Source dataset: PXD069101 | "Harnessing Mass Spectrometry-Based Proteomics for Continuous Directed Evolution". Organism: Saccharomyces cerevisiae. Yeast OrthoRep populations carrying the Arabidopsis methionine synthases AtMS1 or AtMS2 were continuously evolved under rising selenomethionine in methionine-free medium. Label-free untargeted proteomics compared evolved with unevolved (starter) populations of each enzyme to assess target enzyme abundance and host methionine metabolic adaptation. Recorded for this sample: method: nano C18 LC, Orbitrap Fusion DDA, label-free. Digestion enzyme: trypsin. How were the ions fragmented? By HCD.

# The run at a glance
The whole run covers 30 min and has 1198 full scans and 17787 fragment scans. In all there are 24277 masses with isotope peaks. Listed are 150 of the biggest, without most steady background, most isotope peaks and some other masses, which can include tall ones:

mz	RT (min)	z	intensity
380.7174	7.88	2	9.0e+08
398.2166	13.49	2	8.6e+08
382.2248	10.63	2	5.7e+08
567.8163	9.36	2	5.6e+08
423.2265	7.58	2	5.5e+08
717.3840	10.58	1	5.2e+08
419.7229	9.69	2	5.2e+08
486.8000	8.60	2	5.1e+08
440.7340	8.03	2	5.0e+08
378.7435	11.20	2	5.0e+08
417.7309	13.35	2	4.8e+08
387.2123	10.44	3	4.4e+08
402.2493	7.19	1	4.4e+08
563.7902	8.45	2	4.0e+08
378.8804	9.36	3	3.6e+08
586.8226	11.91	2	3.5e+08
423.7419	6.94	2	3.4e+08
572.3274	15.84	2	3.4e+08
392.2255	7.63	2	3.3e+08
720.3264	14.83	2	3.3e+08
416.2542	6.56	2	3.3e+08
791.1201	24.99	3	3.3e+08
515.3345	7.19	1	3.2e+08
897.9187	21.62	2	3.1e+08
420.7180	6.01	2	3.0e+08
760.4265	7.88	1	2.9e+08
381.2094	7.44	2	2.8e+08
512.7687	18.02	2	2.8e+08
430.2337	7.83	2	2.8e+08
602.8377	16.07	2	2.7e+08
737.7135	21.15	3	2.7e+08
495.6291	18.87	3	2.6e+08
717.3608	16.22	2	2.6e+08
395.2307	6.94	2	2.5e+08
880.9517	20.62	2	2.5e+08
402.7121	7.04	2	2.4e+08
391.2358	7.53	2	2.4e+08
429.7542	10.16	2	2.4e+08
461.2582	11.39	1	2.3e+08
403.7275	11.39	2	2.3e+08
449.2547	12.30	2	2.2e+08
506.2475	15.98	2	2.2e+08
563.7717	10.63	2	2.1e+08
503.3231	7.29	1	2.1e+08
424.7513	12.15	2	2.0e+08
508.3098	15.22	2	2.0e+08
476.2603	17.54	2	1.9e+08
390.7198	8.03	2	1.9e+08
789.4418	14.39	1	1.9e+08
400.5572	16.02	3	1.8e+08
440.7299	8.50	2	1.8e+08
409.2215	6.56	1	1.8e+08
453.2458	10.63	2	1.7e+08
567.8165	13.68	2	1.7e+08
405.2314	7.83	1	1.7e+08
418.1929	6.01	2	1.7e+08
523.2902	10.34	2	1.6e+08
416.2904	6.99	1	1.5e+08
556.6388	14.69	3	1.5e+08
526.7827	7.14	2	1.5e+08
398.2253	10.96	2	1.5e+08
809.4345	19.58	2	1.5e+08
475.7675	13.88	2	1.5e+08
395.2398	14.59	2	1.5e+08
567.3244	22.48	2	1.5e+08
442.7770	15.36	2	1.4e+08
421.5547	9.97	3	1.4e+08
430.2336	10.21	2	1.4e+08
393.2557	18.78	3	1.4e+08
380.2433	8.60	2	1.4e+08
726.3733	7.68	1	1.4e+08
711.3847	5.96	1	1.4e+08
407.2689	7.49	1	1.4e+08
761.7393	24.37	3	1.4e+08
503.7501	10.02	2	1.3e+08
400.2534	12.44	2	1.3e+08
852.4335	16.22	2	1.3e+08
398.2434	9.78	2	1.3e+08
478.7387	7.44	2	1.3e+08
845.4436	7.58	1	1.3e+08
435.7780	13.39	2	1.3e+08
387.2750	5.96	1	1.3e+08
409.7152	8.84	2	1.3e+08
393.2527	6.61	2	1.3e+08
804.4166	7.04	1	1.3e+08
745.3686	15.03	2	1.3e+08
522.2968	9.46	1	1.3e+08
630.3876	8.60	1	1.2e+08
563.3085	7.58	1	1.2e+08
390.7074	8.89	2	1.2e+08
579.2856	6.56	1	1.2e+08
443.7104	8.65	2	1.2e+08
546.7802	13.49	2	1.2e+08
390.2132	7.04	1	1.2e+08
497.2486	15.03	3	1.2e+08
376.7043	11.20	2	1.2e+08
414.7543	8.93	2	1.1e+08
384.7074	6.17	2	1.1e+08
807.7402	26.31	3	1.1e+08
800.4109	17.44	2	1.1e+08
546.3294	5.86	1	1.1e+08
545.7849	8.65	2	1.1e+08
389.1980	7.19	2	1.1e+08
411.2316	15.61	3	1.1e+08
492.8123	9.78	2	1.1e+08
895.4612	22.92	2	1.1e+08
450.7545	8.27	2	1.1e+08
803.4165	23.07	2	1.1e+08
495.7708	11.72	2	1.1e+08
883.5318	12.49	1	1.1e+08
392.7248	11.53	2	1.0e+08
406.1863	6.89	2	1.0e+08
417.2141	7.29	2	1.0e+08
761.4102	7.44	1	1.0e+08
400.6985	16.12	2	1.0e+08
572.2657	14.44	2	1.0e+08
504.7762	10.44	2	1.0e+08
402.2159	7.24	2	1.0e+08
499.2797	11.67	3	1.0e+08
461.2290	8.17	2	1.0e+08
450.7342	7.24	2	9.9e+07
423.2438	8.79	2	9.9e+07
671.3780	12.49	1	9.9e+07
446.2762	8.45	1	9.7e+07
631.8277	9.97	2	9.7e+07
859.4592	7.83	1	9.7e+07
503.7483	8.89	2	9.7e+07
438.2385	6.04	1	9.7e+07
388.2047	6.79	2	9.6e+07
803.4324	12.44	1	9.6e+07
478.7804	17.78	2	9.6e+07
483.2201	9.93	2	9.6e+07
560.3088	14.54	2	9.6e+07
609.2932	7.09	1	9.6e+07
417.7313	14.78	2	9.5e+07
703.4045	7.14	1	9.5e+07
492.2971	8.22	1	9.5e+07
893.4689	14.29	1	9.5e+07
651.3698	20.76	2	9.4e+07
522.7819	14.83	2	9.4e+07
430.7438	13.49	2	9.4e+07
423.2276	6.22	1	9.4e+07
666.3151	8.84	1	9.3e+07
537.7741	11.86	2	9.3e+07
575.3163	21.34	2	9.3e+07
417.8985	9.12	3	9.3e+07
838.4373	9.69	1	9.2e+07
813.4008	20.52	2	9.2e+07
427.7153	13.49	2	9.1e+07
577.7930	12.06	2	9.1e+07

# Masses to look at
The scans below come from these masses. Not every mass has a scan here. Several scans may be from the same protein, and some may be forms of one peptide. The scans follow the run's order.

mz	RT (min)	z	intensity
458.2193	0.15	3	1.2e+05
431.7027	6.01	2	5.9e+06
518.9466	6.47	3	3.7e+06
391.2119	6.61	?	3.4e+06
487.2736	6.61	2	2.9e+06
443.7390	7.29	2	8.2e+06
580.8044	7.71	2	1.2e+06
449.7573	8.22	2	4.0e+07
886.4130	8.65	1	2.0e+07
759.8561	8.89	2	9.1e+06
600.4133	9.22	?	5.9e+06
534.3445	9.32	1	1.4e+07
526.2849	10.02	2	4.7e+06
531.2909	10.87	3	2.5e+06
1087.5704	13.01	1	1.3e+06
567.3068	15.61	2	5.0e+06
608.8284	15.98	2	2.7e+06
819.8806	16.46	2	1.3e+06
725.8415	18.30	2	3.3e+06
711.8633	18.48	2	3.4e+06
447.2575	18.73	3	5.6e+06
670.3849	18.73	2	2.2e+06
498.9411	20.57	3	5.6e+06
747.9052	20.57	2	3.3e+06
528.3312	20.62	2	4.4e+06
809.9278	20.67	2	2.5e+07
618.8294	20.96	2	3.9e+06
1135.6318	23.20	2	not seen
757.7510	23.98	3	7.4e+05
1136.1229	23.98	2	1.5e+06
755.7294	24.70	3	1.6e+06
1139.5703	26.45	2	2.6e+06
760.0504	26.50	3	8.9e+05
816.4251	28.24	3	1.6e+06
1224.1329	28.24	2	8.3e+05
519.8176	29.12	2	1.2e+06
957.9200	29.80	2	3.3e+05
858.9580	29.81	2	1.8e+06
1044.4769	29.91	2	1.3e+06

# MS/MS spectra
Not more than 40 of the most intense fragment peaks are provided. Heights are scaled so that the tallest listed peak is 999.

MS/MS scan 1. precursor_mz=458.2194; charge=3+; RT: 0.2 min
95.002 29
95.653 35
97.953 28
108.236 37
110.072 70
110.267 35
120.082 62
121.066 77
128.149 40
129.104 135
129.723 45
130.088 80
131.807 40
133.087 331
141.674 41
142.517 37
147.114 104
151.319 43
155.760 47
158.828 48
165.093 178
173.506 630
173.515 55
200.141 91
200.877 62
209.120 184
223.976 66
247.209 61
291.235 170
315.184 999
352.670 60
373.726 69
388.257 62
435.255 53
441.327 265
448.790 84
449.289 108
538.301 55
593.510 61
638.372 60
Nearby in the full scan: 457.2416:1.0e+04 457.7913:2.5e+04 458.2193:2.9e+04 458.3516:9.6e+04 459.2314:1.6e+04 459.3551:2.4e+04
Fragment assignments: none
Rank 1: no peptide assigned

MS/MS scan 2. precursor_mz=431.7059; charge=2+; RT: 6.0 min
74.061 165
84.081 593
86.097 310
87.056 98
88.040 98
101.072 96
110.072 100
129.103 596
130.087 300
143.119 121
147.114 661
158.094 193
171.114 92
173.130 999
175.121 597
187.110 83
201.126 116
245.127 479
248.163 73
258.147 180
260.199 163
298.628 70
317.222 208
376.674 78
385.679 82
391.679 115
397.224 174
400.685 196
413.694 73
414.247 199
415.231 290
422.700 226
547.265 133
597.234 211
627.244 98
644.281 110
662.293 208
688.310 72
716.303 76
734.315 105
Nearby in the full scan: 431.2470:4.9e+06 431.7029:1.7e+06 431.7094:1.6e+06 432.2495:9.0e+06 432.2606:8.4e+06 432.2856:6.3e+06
Fragment assignments: none
Rank 1: no confident match

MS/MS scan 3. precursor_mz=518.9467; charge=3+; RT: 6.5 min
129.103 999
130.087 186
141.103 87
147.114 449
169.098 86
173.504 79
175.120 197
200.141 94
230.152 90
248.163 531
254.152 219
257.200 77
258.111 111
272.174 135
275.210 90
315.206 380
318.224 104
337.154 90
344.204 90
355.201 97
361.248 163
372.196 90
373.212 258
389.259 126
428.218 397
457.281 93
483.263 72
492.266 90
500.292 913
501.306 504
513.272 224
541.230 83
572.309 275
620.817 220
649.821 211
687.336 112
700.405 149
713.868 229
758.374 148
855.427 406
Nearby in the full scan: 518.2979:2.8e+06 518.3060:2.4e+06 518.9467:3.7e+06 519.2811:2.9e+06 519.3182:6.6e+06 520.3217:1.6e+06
Fragment assignments: b2^2+ = 129.10, y1-17 = 130.09, internal-PA-28 = 141.10, y1 = 147.11, internal-PA = 169.10, y2-18 = 200.14, b2 = 257.20, internal-DAA = 258.11, y3 = 315.21, b3-17 = 355.20, y9^2+ = 428.22, y5 = 457.28, b4-18 = 483.26, b9^2+ = 492.27, parent-17^3+ = 513.27, internal-PADDAA = 541.23, b5 = 572.31, b12^2+ = 620.82, y13^2+ = 649.82, y7 = 687.34, b6 = 700.41, y14^2+ = 713.87, y8 = 758.37, y9 = 855.43
Rank 1: KKDEAKPADDAAPAK
P(correct): 0.99
Source protein: Elongation factor 1-gamma 2 (TEF4, P36008)

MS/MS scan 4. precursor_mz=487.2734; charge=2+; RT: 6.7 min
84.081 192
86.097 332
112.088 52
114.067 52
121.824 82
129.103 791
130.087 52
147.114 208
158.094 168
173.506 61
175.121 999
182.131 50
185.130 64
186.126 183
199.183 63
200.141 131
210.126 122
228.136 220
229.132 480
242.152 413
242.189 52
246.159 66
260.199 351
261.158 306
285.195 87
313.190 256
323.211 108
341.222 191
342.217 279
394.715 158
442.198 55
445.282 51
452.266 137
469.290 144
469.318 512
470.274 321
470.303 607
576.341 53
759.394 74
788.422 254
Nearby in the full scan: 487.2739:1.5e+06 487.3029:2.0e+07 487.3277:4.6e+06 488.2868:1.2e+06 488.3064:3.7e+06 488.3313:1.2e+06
Fragment assignments: K-17 immonium = 84.08, y1-18 = 129.10, y1-17 = 130.09, y1 = 147.11, b2 = 186.13, y7^2+ = 394.72, y5 = 576.34, y7 = 788.42
Rank 1: GKPDTQVTK
P(correct): 0.90
Source protein: Acetyl-CoA acetyltransferase (ERG10, P41338)

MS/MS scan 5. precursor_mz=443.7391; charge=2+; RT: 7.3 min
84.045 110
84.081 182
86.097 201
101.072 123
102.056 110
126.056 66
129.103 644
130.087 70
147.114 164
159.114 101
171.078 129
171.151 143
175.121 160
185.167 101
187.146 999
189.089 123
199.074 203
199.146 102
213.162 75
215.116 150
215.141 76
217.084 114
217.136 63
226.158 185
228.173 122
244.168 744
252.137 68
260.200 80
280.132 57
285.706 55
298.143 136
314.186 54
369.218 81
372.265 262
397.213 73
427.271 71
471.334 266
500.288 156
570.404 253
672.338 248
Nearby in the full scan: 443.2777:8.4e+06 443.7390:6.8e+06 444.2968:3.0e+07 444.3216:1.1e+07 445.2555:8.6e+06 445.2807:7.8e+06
Fragment assignments: Q-17 immonium = 84.05, K-17 immonium = 84.08, L/I immonium = 86.10, Q immonium = 101.07, y1-18 = 129.10, y1-17 = 130.09, y1 = 147.11, a2 = 187.15, b2 = 215.14, a3 = 244.17, y5 = 500.29, y7 = 672.34
Rank 1: TIGDGPQAK
P(correct): 0.90
Source protein: Peptidyl-prolyl cis-trans isomerase (FPR3, P38911)

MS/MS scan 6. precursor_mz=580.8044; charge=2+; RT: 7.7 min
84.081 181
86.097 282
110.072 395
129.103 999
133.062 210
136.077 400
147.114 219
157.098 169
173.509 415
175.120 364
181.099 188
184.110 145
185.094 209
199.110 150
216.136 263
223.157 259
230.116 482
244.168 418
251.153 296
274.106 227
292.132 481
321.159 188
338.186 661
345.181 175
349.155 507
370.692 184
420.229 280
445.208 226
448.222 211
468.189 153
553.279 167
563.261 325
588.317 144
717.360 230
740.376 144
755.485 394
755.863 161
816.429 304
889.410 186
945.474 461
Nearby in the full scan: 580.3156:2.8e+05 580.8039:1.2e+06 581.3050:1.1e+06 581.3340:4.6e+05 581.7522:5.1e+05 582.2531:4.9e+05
Fragment assignments: K-17 immonium = 84.08, L/I immonium = 86.10, y1 = 175.12, b2-17 = 199.11, b2 = 216.14, b3 = 345.18, y5 = 588.32, y6 = 717.36, y7 = 816.43, y8 = 945.47
Rank 1: SKEVEIEGNR
P(correct): 0.99
Source protein: Alkyl/aryl-sulfatase BDS1 (BDS1, Q08347)

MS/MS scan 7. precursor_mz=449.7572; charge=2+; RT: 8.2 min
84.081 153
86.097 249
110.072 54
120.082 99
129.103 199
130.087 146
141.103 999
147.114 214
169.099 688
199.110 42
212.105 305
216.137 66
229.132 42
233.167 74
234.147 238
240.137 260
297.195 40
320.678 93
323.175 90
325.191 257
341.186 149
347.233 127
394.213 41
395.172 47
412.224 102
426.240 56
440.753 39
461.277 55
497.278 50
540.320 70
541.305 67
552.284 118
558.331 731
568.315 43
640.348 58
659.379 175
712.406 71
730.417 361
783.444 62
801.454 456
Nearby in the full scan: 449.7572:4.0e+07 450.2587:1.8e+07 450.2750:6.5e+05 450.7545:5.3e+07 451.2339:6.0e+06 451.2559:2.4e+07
Fragment assignments: K-17 immonium = 84.08, L/I immonium = 86.10, y1-18 = 129.10, y1-17 = 130.09, a2 = 141.10, y1 = 147.11, b2 = 169.10, internal-TP = 199.11, internal-PN = 212.11, y2-18 = 216.14, y2 = 234.15, b3 = 240.14, b4-18 = 323.18, internal-PNL = 325.19, b4 = 341.19, y3 = 347.23, internal-PNLS = 412.22, internal-TPNL = 426.24, parent-18^2+ = 440.75, y4 = 461.28, y5-18 = 540.32, y5-17 = 541.31, b6 = 552.28, y5 = 558.33, y6 = 659.38, y7-18 = 712.41, y7 = 730.42, y8-18 = 783.44, y8 = 801.45
Rank 1: PAATPNLSK
P(correct): 0.99
Source protein: Protein MRH1 (MRH1, Q12117)

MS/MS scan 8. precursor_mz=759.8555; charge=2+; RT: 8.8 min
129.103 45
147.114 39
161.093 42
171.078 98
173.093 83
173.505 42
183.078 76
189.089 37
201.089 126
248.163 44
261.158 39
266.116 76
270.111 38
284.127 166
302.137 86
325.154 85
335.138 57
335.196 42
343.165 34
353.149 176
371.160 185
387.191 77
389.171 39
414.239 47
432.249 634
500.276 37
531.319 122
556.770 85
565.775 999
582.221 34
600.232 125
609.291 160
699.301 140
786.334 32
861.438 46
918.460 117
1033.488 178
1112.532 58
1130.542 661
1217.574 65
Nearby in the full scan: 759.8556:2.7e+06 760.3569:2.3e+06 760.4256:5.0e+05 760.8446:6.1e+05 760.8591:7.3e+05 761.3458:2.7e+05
Fragment assignments: y1-18 = 129.10, y1 = 147.11, internal-TS-28 = 161.09, internal-TS-18 = 171.08, a2 = 173.09, b2-18 = 183.08, internal-TS = 189.09, b2 = 201.09, y2 = 248.16, internal-PN(deam)G = 270.11, b3-18 = 284.13, b3 = 302.14, y3 = 335.20, b4-18 = 371.16, b4 = 389.17, y4-18 = 414.24, y4 = 432.25, y5 = 531.32, y11-18^2+ = 556.77, y11^2+ = 565.78, internal-PN(deam)GTND = 600.23, y12^2+ = 609.29, y8 = 861.44, y9 = 918.46, y10 = 1033.49, y11-18 = 1112.53, y11 = 1130.54, y12 = 1217.57
Rank 1: EATSPN(deam)GTNDVPSTK
P(correct): 0.99
Source protein: Imidazoleglycerol-phosphate dehydratase (HIS3, P06633)

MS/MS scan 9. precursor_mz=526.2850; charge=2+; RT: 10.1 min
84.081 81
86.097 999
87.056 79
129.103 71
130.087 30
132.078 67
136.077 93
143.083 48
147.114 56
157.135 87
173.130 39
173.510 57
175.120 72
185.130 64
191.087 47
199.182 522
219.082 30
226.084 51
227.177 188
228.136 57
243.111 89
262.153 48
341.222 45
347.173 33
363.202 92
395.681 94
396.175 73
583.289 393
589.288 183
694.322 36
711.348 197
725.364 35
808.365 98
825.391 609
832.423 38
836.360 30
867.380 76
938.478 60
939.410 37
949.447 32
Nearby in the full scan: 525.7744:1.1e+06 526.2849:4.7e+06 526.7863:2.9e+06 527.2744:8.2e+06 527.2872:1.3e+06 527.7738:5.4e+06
Fragment assignments: L/I immonium = 86.10, N immonium = 87.06, Y immonium = 136.08, y1 = 175.12, a2 = 199.18, b2 = 227.18, internal-LN = 228.14, internal-NQ = 243.11, y2 = 262.15, b3 = 341.22, y6-18^2+ = 347.17, y3 = 363.20, y5 = 583.29, y6-17 = 694.32, y6 = 711.35, y7-17 = 808.37, y7 = 825.39, y8 = 938.48
Rank 1: LLNQGYTSR
P(correct): 0.99
Source protein: Alkyl/aryl-sulfatase BDS1 (BDS1, Q08347)

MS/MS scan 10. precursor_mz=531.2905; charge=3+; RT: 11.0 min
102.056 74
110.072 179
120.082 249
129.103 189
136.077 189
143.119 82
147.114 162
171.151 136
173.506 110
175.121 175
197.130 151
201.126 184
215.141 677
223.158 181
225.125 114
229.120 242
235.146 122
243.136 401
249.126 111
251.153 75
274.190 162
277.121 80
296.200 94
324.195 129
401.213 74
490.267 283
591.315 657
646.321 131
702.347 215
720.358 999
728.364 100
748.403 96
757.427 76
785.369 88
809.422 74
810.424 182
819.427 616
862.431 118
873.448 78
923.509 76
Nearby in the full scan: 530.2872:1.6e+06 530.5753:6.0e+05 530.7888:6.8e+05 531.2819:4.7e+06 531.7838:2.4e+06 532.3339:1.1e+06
Fragment assignments: E immonium = 102.06, y1-18 = 129.10, Y immonium = 136.08, y1 = 147.11, a2 = 235.15, y4-17^2+ = 243.14, y7 = 757.43
Rank 1: VYNSIKEPASNQLK isolated at M+1
P(correct): 0.35
Could also be: VYN(deam)SIKEPASNQLK (0.05); something else (0.60)
The extra dalton could be deamidation or an isotope peak.
Source protein: Thiol-specific monooxygenase (FMO1, P38866), if the peptide is right

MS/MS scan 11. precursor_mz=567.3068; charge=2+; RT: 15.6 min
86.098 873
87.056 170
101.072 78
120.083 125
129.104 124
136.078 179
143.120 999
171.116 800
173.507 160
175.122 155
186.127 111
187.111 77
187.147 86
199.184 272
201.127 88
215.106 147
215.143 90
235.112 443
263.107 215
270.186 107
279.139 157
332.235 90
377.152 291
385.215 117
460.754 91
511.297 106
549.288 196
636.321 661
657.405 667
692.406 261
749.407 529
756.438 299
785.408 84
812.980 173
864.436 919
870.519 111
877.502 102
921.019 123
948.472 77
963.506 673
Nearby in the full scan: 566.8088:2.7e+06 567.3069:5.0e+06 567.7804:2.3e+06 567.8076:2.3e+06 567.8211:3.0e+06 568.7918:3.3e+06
Fragment assignments: L/I immonium = 86.10, N immonium = 87.06, Y immonium = 136.08, a2 = 143.12, b2 = 171.12, internal-VD-28 = 187.11, internal-LS = 201.13, internal-VD = 215.11, b3 = 270.19, y2 = 279.14, b4 = 385.22, y4 = 549.29, y5 = 636.32, y6 = 749.41, y7 = 864.44, y8 = 963.51
Rank 1: AVVDLSNRPY
P(correct): 0.99
Source protein: Imidazoleglycerol-phosphate dehydratase (HIS3, P06633)

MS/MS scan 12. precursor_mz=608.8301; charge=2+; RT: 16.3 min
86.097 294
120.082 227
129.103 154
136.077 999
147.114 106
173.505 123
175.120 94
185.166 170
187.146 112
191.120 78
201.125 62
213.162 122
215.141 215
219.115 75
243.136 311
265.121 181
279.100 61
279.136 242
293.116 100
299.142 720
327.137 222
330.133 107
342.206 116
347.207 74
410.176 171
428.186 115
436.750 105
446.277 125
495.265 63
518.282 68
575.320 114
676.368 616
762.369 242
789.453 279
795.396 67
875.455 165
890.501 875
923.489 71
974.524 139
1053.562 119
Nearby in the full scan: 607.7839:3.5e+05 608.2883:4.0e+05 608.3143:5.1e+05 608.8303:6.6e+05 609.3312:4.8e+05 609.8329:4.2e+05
Fragment assignments: L/I immonium = 86.10, y1-18 = 129.10, y1 = 147.11, a2 = 215.14, b2 = 243.14, b3 = 342.21, y8 = 762.37, y9 = 875.46, y10 = 974.52
Rank 1: LEVLGEGVTGDK
P(correct): 0.90
Source protein: Thiol-specific monooxygenase (FMO1, P38866)

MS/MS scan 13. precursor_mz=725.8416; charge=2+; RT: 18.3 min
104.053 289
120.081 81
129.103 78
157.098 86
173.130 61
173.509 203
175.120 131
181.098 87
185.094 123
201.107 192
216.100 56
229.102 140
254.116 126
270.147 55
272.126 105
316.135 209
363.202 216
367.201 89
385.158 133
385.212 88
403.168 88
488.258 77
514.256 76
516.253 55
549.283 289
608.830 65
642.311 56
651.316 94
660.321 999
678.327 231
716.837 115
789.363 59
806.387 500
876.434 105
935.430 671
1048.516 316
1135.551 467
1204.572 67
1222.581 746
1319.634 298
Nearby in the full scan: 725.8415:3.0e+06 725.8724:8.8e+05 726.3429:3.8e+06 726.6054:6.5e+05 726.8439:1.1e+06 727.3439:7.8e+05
Fragment assignments: M immonium = 104.05, internal-PS-28 = 157.10, y1 = 175.12, internal-PS = 185.09, a2 = 201.11, b2 = 229.10, internal-PSS-18 = 254.12, internal-PSS = 272.13, b3 = 316.14, y3 = 363.20, b4-18 = 385.16, internal-PSSL = 385.21, b4 = 403.17, a5 = 488.26, internal-PSSLE = 514.26, b5 = 516.25, y4 = 549.28, internal-PSSLEQ = 642.31, y11-18^2+ = 651.32, y11^2+ = 660.32, y5 = 678.33, parent-18^2+ = 716.84, y6-17 = 789.36, y6 = 806.39, y7 = 935.43, y8 = 1048.52, y9 = 1135.55, y10-18 = 1204.57, y10 = 1222.58, y11 = 1319.63
Rank 1: MPSSLEQEWSTR
P(correct): 0.99
Source protein: Alkyl/aryl-sulfatase BDS1 (BDS1, Q08347)

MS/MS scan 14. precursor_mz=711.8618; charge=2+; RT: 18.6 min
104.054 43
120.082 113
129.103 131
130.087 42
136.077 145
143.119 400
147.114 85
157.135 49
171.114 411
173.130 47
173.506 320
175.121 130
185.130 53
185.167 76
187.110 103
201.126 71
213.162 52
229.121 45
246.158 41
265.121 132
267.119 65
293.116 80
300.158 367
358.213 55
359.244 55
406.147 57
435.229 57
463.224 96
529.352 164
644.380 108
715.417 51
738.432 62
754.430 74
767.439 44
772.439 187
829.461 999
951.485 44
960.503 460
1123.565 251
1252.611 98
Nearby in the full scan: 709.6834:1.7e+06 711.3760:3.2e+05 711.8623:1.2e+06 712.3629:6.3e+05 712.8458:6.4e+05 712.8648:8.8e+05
Fragment assignments: M immonium = 104.05, Y immonium = 136.08, a2 = 143.12, internal-LA-28 = 157.14, b2 = 171.11, y1 = 175.12, internal-LA = 185.13, internal-VL-28 = 185.17, internal-VE-28 = 201.13, internal-VL = 213.16, internal-VE = 229.12, y2 = 246.16, internal-EY-28 = 265.12, internal-EY = 293.12, b3 = 300.16, y7^2+ = 358.21, y3 = 359.24, a4 = 435.23, b4 = 463.22, y5 = 529.35, y6 = 644.38, y7 = 715.42, y8-18 = 754.43, y8 = 772.44, y9 = 829.46, y10 = 960.50, y11 = 1123.57, y12 = 1252.61
Rank 1: AVEYMGGADAVLAR
P(correct): 0.99
Source protein: Alkyl/aryl-sulfatase BDS1 (BDS1, Q08347)

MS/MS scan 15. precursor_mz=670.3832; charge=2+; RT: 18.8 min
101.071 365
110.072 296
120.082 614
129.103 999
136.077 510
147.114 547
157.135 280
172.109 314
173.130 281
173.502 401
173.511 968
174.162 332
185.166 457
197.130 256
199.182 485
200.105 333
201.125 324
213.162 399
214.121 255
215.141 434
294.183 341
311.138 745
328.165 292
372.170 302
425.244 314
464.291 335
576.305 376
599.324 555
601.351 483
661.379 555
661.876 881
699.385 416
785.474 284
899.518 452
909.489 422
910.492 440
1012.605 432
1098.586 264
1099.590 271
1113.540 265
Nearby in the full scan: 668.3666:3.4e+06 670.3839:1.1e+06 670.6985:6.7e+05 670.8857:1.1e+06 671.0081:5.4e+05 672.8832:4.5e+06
Fragment assignments: a1 = 101.07, H immonium = 110.07, F immonium = 120.08, y1-18 = 129.10, y1 = 147.11, a2 = 172.11, b2 = 200.11, y2 = 294.18, b3-17 = 311.14, b3 = 328.17, y4 = 464.29, y5 = 601.35, parent-18^2+ = 661.38, parent-17^2+ = 661.88, y7 = 785.47, y8 = 899.52, y9 = 1012.61
Rank 1: QAQLNAIHGLFK
P(correct): 0.99
Source protein: Alkyl/aryl-sulfatase BDS1 (BDS1, Q08347)

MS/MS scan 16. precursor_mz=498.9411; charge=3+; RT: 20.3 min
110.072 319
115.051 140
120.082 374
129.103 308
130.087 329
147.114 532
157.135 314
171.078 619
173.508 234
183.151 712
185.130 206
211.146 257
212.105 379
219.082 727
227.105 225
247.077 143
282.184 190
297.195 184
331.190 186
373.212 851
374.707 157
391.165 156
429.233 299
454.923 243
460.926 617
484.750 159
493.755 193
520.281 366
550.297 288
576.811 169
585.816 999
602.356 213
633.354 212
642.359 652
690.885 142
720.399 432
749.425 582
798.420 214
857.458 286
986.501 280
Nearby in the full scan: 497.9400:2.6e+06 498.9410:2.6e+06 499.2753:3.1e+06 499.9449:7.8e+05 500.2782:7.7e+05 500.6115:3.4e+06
Fragment assignments: H immonium = 110.07, b2 = 115.05, F immonium = 120.08, y1-18 = 129.10, y1-17 = 130.09, y1 = 147.11, internal-LA-28 = 157.14, internal-PL-28 = 183.15, internal-LA = 185.13, internal-PL = 211.15, b3 = 212.11, internal-PE = 227.11, internal-PLA = 282.18, y3 = 373.21, y7^2+ = 429.23, y12^3+ = 460.93, y8-18^2+ = 484.75, y8^2+ = 493.76, y4 = 520.28, y9^2+ = 550.30, y10-18^2+ = 576.81, y10^2+ = 585.82, y11^2+ = 642.36, y12^2+ = 690.89, y6 = 720.40, y7 = 857.46, y8 = 986.50
Rank 1: GGPLAIEHSIFPEK
P(correct): 0.99
Source protein: Imidazoleglycerol-phosphate dehydratase (HIS3, P06633)

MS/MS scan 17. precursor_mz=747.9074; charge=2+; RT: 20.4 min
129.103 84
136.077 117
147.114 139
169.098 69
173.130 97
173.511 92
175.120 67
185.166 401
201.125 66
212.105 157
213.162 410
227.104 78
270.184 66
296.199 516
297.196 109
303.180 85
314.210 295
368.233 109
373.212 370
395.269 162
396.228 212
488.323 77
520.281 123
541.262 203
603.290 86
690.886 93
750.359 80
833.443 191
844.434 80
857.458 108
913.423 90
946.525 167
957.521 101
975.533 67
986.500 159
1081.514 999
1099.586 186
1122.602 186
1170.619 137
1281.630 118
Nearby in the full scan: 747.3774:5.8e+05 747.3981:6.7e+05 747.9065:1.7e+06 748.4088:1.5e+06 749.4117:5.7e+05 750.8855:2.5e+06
Same neutral mass as scan 16, in a different charge state and at about the same time. The peaks in common include that scan's b3, y1, y3, y4, y7, y8 and y12^2+.
Fragment assignments: y1-18 = 129.10, y1 = 147.11, b3 = 212.11, a5 = 368.23, y3 = 373.21, internal-PLAI = 395.27, b5 = 396.23, y4 = 520.28, y12^2+ = 690.89, b9-18 = 844.43, y7 = 857.46, b10-18 = 957.52, b10 = 975.53, y8 = 986.50, y9 = 1099.59, b11 = 1122.60, y10 = 1170.62
Rank 1: GGPLAIEHSIFPEK
P(correct): 0.99
Source protein: Imidazoleglycerol-phosphate dehydratase (HIS3, P06633)

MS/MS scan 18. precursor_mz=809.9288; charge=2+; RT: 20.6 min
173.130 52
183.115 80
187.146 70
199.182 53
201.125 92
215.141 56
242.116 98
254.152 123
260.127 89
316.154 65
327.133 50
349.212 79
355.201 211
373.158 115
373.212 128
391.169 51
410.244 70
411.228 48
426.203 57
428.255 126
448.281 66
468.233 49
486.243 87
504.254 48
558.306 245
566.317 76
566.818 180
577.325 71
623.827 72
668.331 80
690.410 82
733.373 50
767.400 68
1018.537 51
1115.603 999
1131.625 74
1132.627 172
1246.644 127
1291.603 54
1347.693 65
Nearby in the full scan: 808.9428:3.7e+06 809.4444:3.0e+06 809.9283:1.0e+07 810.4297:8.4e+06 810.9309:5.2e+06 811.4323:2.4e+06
Fragment assignments: a2 = 199.18, y8^2+ = 468.23
Rank 1: LIETVQTIDSADWK
P(correct): 0.60
Could also be: something else (0.40)
Source protein: Thiol-specific monooxygenase (FMO1, P38866), if the peptide is right

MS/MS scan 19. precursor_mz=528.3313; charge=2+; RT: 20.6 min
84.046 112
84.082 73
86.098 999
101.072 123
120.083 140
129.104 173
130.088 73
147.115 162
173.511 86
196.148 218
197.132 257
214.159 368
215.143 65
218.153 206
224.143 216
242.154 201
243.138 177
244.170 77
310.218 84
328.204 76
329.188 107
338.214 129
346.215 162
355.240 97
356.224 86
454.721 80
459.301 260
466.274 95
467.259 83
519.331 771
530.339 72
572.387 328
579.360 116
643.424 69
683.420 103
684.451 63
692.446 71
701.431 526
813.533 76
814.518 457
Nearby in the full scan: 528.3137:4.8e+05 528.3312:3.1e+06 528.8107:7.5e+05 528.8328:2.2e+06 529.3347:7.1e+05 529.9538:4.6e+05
Fragment assignments: E-18 immonium = 84.05, K-17 immonium = 84.08, L/I immonium = 86.10, a1 = 101.07, y1-18 = 129.10, y1-17 = 130.09, y1 = 147.12, a2 = 214.16, internal-IE-28 = 215.14, y2 = 218.15, b2-18 = 224.14, b2 = 242.15, internal-IE = 243.14, y3-18 = 328.20, y3-17 = 329.19, b3-17 = 338.21, y3 = 346.22, b3 = 355.24, internal-LIE = 356.22, y4 = 459.30, b4-18 = 466.27, b4-17 = 467.26, parent-18^2+ = 519.33, y5 = 572.39, b5-18 = 579.36, y6-18 = 683.42, b6-18 = 692.45, y6 = 701.43, y7 = 814.52
Rank 1: QLIELLQAK
P(correct): 0.99
Source protein: V-type proton ATPase subunit H (VMA13, P41807)

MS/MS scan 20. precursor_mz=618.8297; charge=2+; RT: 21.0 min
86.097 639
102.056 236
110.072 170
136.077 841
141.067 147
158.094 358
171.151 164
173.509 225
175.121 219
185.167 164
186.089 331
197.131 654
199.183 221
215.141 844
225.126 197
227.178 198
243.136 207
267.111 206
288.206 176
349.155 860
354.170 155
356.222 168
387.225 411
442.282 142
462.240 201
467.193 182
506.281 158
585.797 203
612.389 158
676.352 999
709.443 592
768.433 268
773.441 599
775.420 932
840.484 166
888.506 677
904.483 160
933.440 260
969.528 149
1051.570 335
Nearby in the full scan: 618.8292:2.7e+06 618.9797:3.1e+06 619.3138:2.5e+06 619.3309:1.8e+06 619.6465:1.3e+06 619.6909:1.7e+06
Fragment assignments: L/I immonium = 86.10, E immonium = 102.06, Y immonium = 136.08, a2 = 158.09, y1 = 175.12, b2 = 186.09, internal-EL-28 = 215.14, internal-EL-18 = 225.13, internal-EL = 243.14, y2 = 288.21, b3 = 349.16, b4 = 462.24, y6 = 676.35, y7 = 775.42, y8 = 888.51, y9 = 1051.57
Rank 1: NAYLVGAMELR
P(correct): 0.99
Source protein: Alkyl/aryl-sulfatase BDS1 (BDS1, Q08347)

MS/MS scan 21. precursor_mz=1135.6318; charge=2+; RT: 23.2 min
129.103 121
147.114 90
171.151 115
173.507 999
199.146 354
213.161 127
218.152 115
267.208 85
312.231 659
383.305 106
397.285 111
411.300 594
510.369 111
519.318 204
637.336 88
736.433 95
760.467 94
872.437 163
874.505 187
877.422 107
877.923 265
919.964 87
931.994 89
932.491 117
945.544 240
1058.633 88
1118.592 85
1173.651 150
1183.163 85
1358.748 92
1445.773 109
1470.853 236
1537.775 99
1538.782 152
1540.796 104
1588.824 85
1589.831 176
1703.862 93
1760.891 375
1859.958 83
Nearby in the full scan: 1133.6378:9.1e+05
Fragment assignments: y1-18 = 129.10, y1 = 147.11, a2 = 171.15, b2 = 199.15, internal-VI = 213.16, y2 = 218.15, b3 = 312.23, a4 = 383.31, b4 = 411.30, b5 = 510.37, y5 = 519.32, y7 = 760.47, y18-17^2+ = 872.44, y8 = 874.51, y9 = 945.54, y10 = 1058.63, y11 = 1173.65, y13 = 1358.75, y14 = 1445.77, y16 = 1589.83, y17 = 1703.86, y18 = 1760.89, y19 = 1859.96
Rank 1: VVIVVGNGSSGQDIANQLTTVAK
P(correct): 0.99
Source protein: Thiol-specific monooxygenase (FMO1, P38866)

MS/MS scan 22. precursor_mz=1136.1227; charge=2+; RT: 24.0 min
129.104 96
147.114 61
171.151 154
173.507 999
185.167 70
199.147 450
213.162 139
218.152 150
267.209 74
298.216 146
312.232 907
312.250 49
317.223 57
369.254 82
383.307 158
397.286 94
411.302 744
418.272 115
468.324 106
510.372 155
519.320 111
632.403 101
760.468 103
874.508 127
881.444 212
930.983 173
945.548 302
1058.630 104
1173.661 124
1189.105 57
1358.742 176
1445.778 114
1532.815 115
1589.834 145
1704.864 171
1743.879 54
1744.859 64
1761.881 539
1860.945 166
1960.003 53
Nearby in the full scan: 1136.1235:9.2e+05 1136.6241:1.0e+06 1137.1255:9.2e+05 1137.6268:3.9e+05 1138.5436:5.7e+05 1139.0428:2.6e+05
Compared with scan 21, this peptide measures about 0.98 Da heavier. The peaks in common include that scan's y7, y8, y9, y10, y11, y13, y14 and y16. Shifted by that mass: scan 21's y17 to 1704.86, y18 to 1761.88, y19 to 1860.95.
Fragment assignments: y1-18 = 129.10, y1 = 147.11, a2 = 171.15, internal-VI-28 = 185.17, b2 = 199.15, internal-VI = 213.16, y2 = 218.15, b3 = 312.23, y3 = 317.22, internal-IVVG = 369.25, a4 = 383.31, b4 = 411.30, y4 = 418.27, b5 = 510.37, y5 = 519.32, y6 = 632.40, y7 = 760.47, y8 = 874.51, y18^2+ = 881.44, y19^2+ = 930.98, y9 = 945.55, y10 = 1058.63, y11 = 1173.66, y13 = 1358.74, y14 = 1445.78, y15 = 1532.82, y16 = 1589.83, y17 = 1704.86, y18-18 = 1743.88, y18-17 = 1744.86, y18 = 1761.88, y19 = 1860.95, y20 = 1960.00
Rank 1: VVIVVGN(deam)GSSGQDIANQLTTVAK
P(correct): 0.99
Source protein: Thiol-specific monooxygenase (FMO1, P38866)

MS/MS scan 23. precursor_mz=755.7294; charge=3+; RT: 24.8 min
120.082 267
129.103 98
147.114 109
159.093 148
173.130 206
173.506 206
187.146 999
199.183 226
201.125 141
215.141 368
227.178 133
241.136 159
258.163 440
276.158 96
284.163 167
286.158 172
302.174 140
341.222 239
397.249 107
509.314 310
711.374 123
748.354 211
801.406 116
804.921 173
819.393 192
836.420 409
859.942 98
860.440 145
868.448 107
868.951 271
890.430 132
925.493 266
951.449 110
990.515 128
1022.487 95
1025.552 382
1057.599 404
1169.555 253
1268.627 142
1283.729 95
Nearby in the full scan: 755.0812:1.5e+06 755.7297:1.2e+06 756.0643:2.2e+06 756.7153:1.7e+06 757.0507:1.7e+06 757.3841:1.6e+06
Fragment assignments: F immonium = 120.08, W immonium = 159.09, a2 = 258.16, b2 = 286.16, internal-QLV = 341.22, y7-17 = 819.39, y7 = 836.42, y8 = 951.45, y18^2+ = 990.52, y9 = 1022.49, y10 = 1169.56, y11 = 1268.63
Rank 1: WVASVVNQLVFADPNNHQAR
P(correct): 0.90
Source protein: Alkyl/aryl-sulfatase BDS1 (BDS1, Q08347)

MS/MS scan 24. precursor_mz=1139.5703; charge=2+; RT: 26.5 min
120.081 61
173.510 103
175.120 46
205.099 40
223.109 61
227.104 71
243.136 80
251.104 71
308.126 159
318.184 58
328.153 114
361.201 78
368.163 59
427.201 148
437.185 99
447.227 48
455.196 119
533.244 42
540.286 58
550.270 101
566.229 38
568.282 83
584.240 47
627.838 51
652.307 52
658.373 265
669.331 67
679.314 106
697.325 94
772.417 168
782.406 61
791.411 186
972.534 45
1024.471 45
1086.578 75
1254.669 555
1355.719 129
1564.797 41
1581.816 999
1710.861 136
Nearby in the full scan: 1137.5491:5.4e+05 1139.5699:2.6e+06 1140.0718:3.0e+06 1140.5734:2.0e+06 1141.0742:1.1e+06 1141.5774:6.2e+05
Fragment assignments: F immonium = 120.08, y1 = 175.12, internal-GF = 205.10, a2 = 223.11, internal-EP = 227.10, internal-LE = 243.14, b2 = 251.10, b3 = 308.13, internal-GFL = 318.18, internal-PET = 328.15, y2 = 361.20, internal-YGF = 368.16, a4 = 427.20, b4-18 = 437.19, internal-GFLE = 447.23, b4 = 455.20, a5 = 540.29, b5-18 = 550.27, b5 = 568.28, y11^2+ = 627.84, y5 = 658.37, a6 = 669.33, b6-18 = 679.31, b6 = 697.33, y6 = 772.42, y14-18^2+ = 782.41, y14^2+ = 791.41, y8 = 972.53, b9 = 1024.47, y9 = 1086.58, y11 = 1254.67, y12 = 1355.72, y14-17 = 1564.80, y14 = 1581.82, y15 = 1710.86
Rank 1: SYGFLEPETPANTVNPSLWR
P(correct): 0.99
Source protein: Alkyl/aryl-sulfatase BDS1 (BDS1, Q08347)

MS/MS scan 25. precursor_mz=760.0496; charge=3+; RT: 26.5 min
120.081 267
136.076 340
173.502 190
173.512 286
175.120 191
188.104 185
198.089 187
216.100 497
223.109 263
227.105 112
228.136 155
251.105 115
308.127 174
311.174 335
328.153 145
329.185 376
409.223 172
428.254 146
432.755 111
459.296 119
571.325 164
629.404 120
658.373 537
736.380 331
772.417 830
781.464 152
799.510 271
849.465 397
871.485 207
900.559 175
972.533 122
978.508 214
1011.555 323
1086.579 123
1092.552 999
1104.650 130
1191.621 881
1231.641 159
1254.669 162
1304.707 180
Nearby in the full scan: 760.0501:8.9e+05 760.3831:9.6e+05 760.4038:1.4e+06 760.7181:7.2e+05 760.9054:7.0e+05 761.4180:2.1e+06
The same neutral mass as scan 24, in a different charge state and at about the same time. Shared peaks include that scan's b2, b3, y1, y5, y6, y8, y9 and y11.
Fragment assignments: F immonium = 120.08, Y immonium = 136.08, y1 = 175.12, a2 = 223.11, b2 = 251.11, b3 = 308.13, internal-VNP = 311.17, internal-PET = 328.15, y5 = 658.37, y6 = 772.42, y7 = 871.49, y8 = 972.53, y9 = 1086.58, y11 = 1254.67
Rank 1: SYGFLEPETPANTVNPSLWR
P(correct): 0.90
Source protein: Alkyl/aryl-sulfatase BDS1 (BDS1, Q08347)

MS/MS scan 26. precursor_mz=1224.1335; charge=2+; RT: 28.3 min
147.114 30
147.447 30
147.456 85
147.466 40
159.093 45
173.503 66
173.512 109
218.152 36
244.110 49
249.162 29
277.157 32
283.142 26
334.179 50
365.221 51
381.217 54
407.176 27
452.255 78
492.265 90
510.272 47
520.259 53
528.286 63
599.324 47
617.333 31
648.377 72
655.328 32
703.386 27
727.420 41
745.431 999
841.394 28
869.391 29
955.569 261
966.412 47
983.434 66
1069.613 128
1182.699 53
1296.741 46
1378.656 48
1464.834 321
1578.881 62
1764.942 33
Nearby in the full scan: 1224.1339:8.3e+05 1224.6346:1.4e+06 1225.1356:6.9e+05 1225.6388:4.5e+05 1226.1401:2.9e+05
Fragment assignments: y1 = 147.11, W immonium = 159.09, y2 = 218.15, internal-GW = 244.11, a2 = 249.16, b2 = 277.16, internal-ANP = 283.14, b3 = 334.18, internal-PPVA = 365.22, y3 = 381.22, internal-GWY = 407.18, y4 = 452.26, a4 = 492.27, internal-PANLN = 510.27, b4 = 520.26, internal-PPVAY = 528.29, internal-PPVAYA = 599.32, y6 = 648.38, y7 = 745.43, a7 = 841.39, b7 = 869.39, y9 = 955.57, b8-17 = 966.41, b8 = 983.43, y10 = 1069.61, y11 = 1182.70, y12 = 1296.74, b12 = 1378.66, y14 = 1464.83, y15 = 1578.88, y17 = 1764.94
Rank 1: YLGWYDANPANLNPLPPVAYAK
P(correct): 0.99
Source protein: Alkyl/aryl-sulfatase BDS1 (BDS1, Q08347)

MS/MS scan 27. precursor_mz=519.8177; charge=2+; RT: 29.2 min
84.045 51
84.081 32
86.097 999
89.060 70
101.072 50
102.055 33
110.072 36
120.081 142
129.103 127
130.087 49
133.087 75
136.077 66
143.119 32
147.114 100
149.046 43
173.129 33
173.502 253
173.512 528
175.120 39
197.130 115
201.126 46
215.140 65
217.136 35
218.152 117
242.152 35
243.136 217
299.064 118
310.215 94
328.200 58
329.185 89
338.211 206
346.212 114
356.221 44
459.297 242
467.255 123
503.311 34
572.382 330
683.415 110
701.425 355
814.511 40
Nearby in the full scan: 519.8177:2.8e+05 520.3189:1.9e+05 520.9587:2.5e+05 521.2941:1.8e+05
Relative to scan 19, the neutral mass is about 17.03 Da lighter. Recurring here: that scan's y1, y2, y3, y4, y5, y6 and y7. Shifted by that mass: scan 19's b3 to 338.21.
Fragment assignments: a1 = 84.05, K-17 immonium = 84.08, L/I immonium = 86.10, Q immonium = 101.07, E immonium = 102.06, y1-18 = 129.10, y1-17 = 130.09, y1 = 147.11, a2 = 197.13, y2-17 = 201.13, internal-IE-28 = 215.14, y2 = 218.15, internal-LQ = 242.15, internal-IE = 243.14, a3 = 310.22, y3-18 = 328.20, y3-17 = 329.19, b3 = 338.21, y3 = 346.21, internal-LIE = 356.22, y4 = 459.30, b4 = 467.26, y5 = 572.38, y6-18 = 683.42, y6 = 701.43, y7 = 814.51
Rank 1: (pyro)-QLIELLQAK
P(correct): 0.99
Source protein: V-type proton ATPase subunit H (VMA13, P41807)

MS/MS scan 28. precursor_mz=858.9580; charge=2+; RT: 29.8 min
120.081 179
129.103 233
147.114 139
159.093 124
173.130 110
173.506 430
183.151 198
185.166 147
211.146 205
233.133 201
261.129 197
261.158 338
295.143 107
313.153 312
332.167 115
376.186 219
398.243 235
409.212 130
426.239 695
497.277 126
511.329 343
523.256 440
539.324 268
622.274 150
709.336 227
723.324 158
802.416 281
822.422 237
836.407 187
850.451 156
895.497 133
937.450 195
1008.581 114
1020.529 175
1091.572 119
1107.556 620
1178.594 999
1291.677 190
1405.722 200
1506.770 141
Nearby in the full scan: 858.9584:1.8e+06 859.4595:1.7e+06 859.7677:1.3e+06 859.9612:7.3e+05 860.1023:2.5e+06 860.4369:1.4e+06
Fragment assignments: F immonium = 120.08, y1-18 = 129.10, y1 = 147.11, W immonium = 159.09, a2 = 183.15, b2 = 211.15, y2 = 261.16, internal-PTN-18 = 295.14, internal-PTN = 313.15, y3 = 376.19, a4 = 398.24, b4-17 = 409.21, b4 = 426.24, internal-PTNIA = 497.28, a5 = 511.33, y4 = 523.26, b5 = 539.32, y5 = 709.34, y14^2+ = 802.42, y6 = 822.42, parent-17^2+ = 850.45, b9 = 895.50, y7 = 937.45, b10 = 1008.58, y9 = 1107.56, y10 = 1178.59, y11 = 1291.68, y12 = 1405.72, y13 = 1506.77
Rank 1: LPTNIAGLDLWFDNK
P(correct): 0.99
Source protein: Thiol-specific monooxygenase (FMO1, P38866)

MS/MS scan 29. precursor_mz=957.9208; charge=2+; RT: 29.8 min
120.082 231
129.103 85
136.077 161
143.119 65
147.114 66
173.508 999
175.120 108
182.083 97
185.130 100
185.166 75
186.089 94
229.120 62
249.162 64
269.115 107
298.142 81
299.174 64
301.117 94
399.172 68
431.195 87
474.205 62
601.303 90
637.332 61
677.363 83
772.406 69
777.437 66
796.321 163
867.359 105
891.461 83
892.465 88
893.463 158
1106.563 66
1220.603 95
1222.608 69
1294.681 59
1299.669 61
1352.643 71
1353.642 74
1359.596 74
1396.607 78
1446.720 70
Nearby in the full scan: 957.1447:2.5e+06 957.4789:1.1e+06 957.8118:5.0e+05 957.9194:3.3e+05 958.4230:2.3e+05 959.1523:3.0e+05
Fragment assignments: F immonium = 120.08, Y immonium = 136.08, y1 = 182.08, b2 = 186.09, y2 = 269.12, b3 = 301.12, internal-PDW = 399.17, internal-DFAP = 431.20, internal-PAFDVA = 601.30, y6 = 796.32, y7 = 867.36, y12 = 1396.61
Rank 1: GQDFAPAFDVAPDWESY
P(correct): 0.90
Source protein: Elongation factor 1-gamma 2 (TEF4, P36008)

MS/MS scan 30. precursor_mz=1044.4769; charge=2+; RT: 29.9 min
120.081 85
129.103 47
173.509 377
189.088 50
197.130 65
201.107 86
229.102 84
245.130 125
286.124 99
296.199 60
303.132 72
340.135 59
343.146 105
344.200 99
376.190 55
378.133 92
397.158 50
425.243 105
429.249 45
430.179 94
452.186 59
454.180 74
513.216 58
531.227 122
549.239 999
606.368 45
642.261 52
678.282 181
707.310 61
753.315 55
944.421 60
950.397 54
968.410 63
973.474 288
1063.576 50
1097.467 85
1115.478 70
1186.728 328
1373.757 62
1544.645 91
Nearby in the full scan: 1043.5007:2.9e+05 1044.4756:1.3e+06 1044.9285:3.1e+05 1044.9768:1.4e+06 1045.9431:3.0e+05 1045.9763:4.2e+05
Fragment assignments: F immonium = 120.08, y2-18 = 189.09, internal-PV = 197.13, internal-PM-28 = 201.11, internal-PM = 229.10, internal-FP = 245.13, internal-PMG = 286.12, internal-PVV = 296.20, y4-18 = 303.13, internal-PMGG = 343.15, internal-FPV = 344.20, b3 = 376.19, internal-FDD = 378.13, internal-PVVE = 425.24, internal-PMGGS = 430.18, y5 = 452.19, y6-18 = 531.23, y6 = 549.24, y7 = 678.28, b6 = 753.32, b8-18 = 950.40, b8 = 968.41, y10 = 973.47, b9-18 = 1097.47, b9 = 1115.48
Rank 1: LFDDFDQSFPVVEPMGGST
P(correct): 0.90
Source protein: Alkyl/aryl-sulfatase BDS1 (BDS1, Q08347)

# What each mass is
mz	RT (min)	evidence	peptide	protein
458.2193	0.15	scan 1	not assigned	-
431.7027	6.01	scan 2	not assigned	-
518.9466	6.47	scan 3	KKDEAKPADDAAPAK	TEF4
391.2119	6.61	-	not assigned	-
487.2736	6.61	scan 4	GKPDTQVTK	ERG10
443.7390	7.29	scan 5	TIGDGPQAK	FPR3
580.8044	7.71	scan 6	SKEVEIEGNR	BDS1
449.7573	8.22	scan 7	PAATPNLSK	MRH1
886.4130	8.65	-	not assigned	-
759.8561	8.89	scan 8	EATSPN(deam)GTNDVPSTK	HIS3
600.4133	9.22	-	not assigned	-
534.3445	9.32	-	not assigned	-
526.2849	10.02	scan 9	LLNQGYTSR	BDS1
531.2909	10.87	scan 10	VYNSIKEPASNQLK isolated at M+1 (only a guess)	FMO1, if the peptide is right
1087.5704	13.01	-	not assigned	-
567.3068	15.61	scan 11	AVVDLSNRPY	HIS3
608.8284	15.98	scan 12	LEVLGEGVTGDK	FMO1
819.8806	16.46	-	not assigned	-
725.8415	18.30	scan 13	MPSSLEQEWSTR	BDS1
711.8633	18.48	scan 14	AVEYMGGADAVLAR	BDS1
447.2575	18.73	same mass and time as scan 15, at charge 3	QAQLNAIHGLFK	BDS1
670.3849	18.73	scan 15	QAQLNAIHGLFK	BDS1
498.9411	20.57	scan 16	GGPLAIEHSIFPEK	HIS3
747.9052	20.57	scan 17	GGPLAIEHSIFPEK	HIS3
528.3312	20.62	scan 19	QLIELLQAK	VMA13
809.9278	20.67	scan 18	LIETVQTIDSADWK (uncertain)	FMO1, if the peptide is right
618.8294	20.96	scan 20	NAYLVGAMELR	BDS1
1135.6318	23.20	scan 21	VVIVVGNGSSGQDIANQLTTVAK	FMO1
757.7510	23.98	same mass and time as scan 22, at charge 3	VVIVVGN(deam)GSSGQDIANQLTTVAK	FMO1
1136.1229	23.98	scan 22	VVIVVGN(deam)GSSGQDIANQLTTVAK	FMO1
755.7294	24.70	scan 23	WVASVVNQLVFADPNNHQAR	BDS1
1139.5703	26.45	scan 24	SYGFLEPETPANTVNPSLWR	BDS1
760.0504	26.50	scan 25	SYGFLEPETPANTVNPSLWR	BDS1
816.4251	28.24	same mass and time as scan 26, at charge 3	YLGWYDANPANLNPLPPVAYAK	BDS1
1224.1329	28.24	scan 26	YLGWYDANPANLNPLPPVAYAK	BDS1
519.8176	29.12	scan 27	(pyro)-QLIELLQAK	VMA13
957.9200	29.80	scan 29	GQDFAPAFDVAPDWESY	TEF4
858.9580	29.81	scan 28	LPTNIAGLDLWFDNK	FMO1
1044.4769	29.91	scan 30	LFDDFDQSFPVVEPMGGST	BDS1

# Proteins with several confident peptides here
- Scans 3 and 29: 2 peptides of Elongation factor 1-gamma 2 (TEF4, P36008). These scans cover residues 235-249 and 354-370 of its 412 residues.
- Scans 6, 9, 13, 14, 15, 20, 23, 24, 25, 26 and 30: 10 peptides of Alkyl/aryl-sulfatase BDS1 (BDS1, Q08347). These scans cover residues 71-102, 368-376, 384-395, 412-433, 435-448, 460-479, 500-510, 610-619 and 628-646 of its 646 residues.
- Scans 8, 11, 16 and 17: 3 peptides of Imidazoleglycerol-phosphate dehydratase (HIS3, P06633). These scans cover residues 25-38, 131-140 and 202-216 of its 220 residues.
- Scans 12, 21, 22 and 28: 3 peptides of Thiol-specific monooxygenase (FMO1, P38866). These scans cover residues 158-172, 190-212 and 280-291 of its 432 residues. Scans 10 and 18 may belong here too.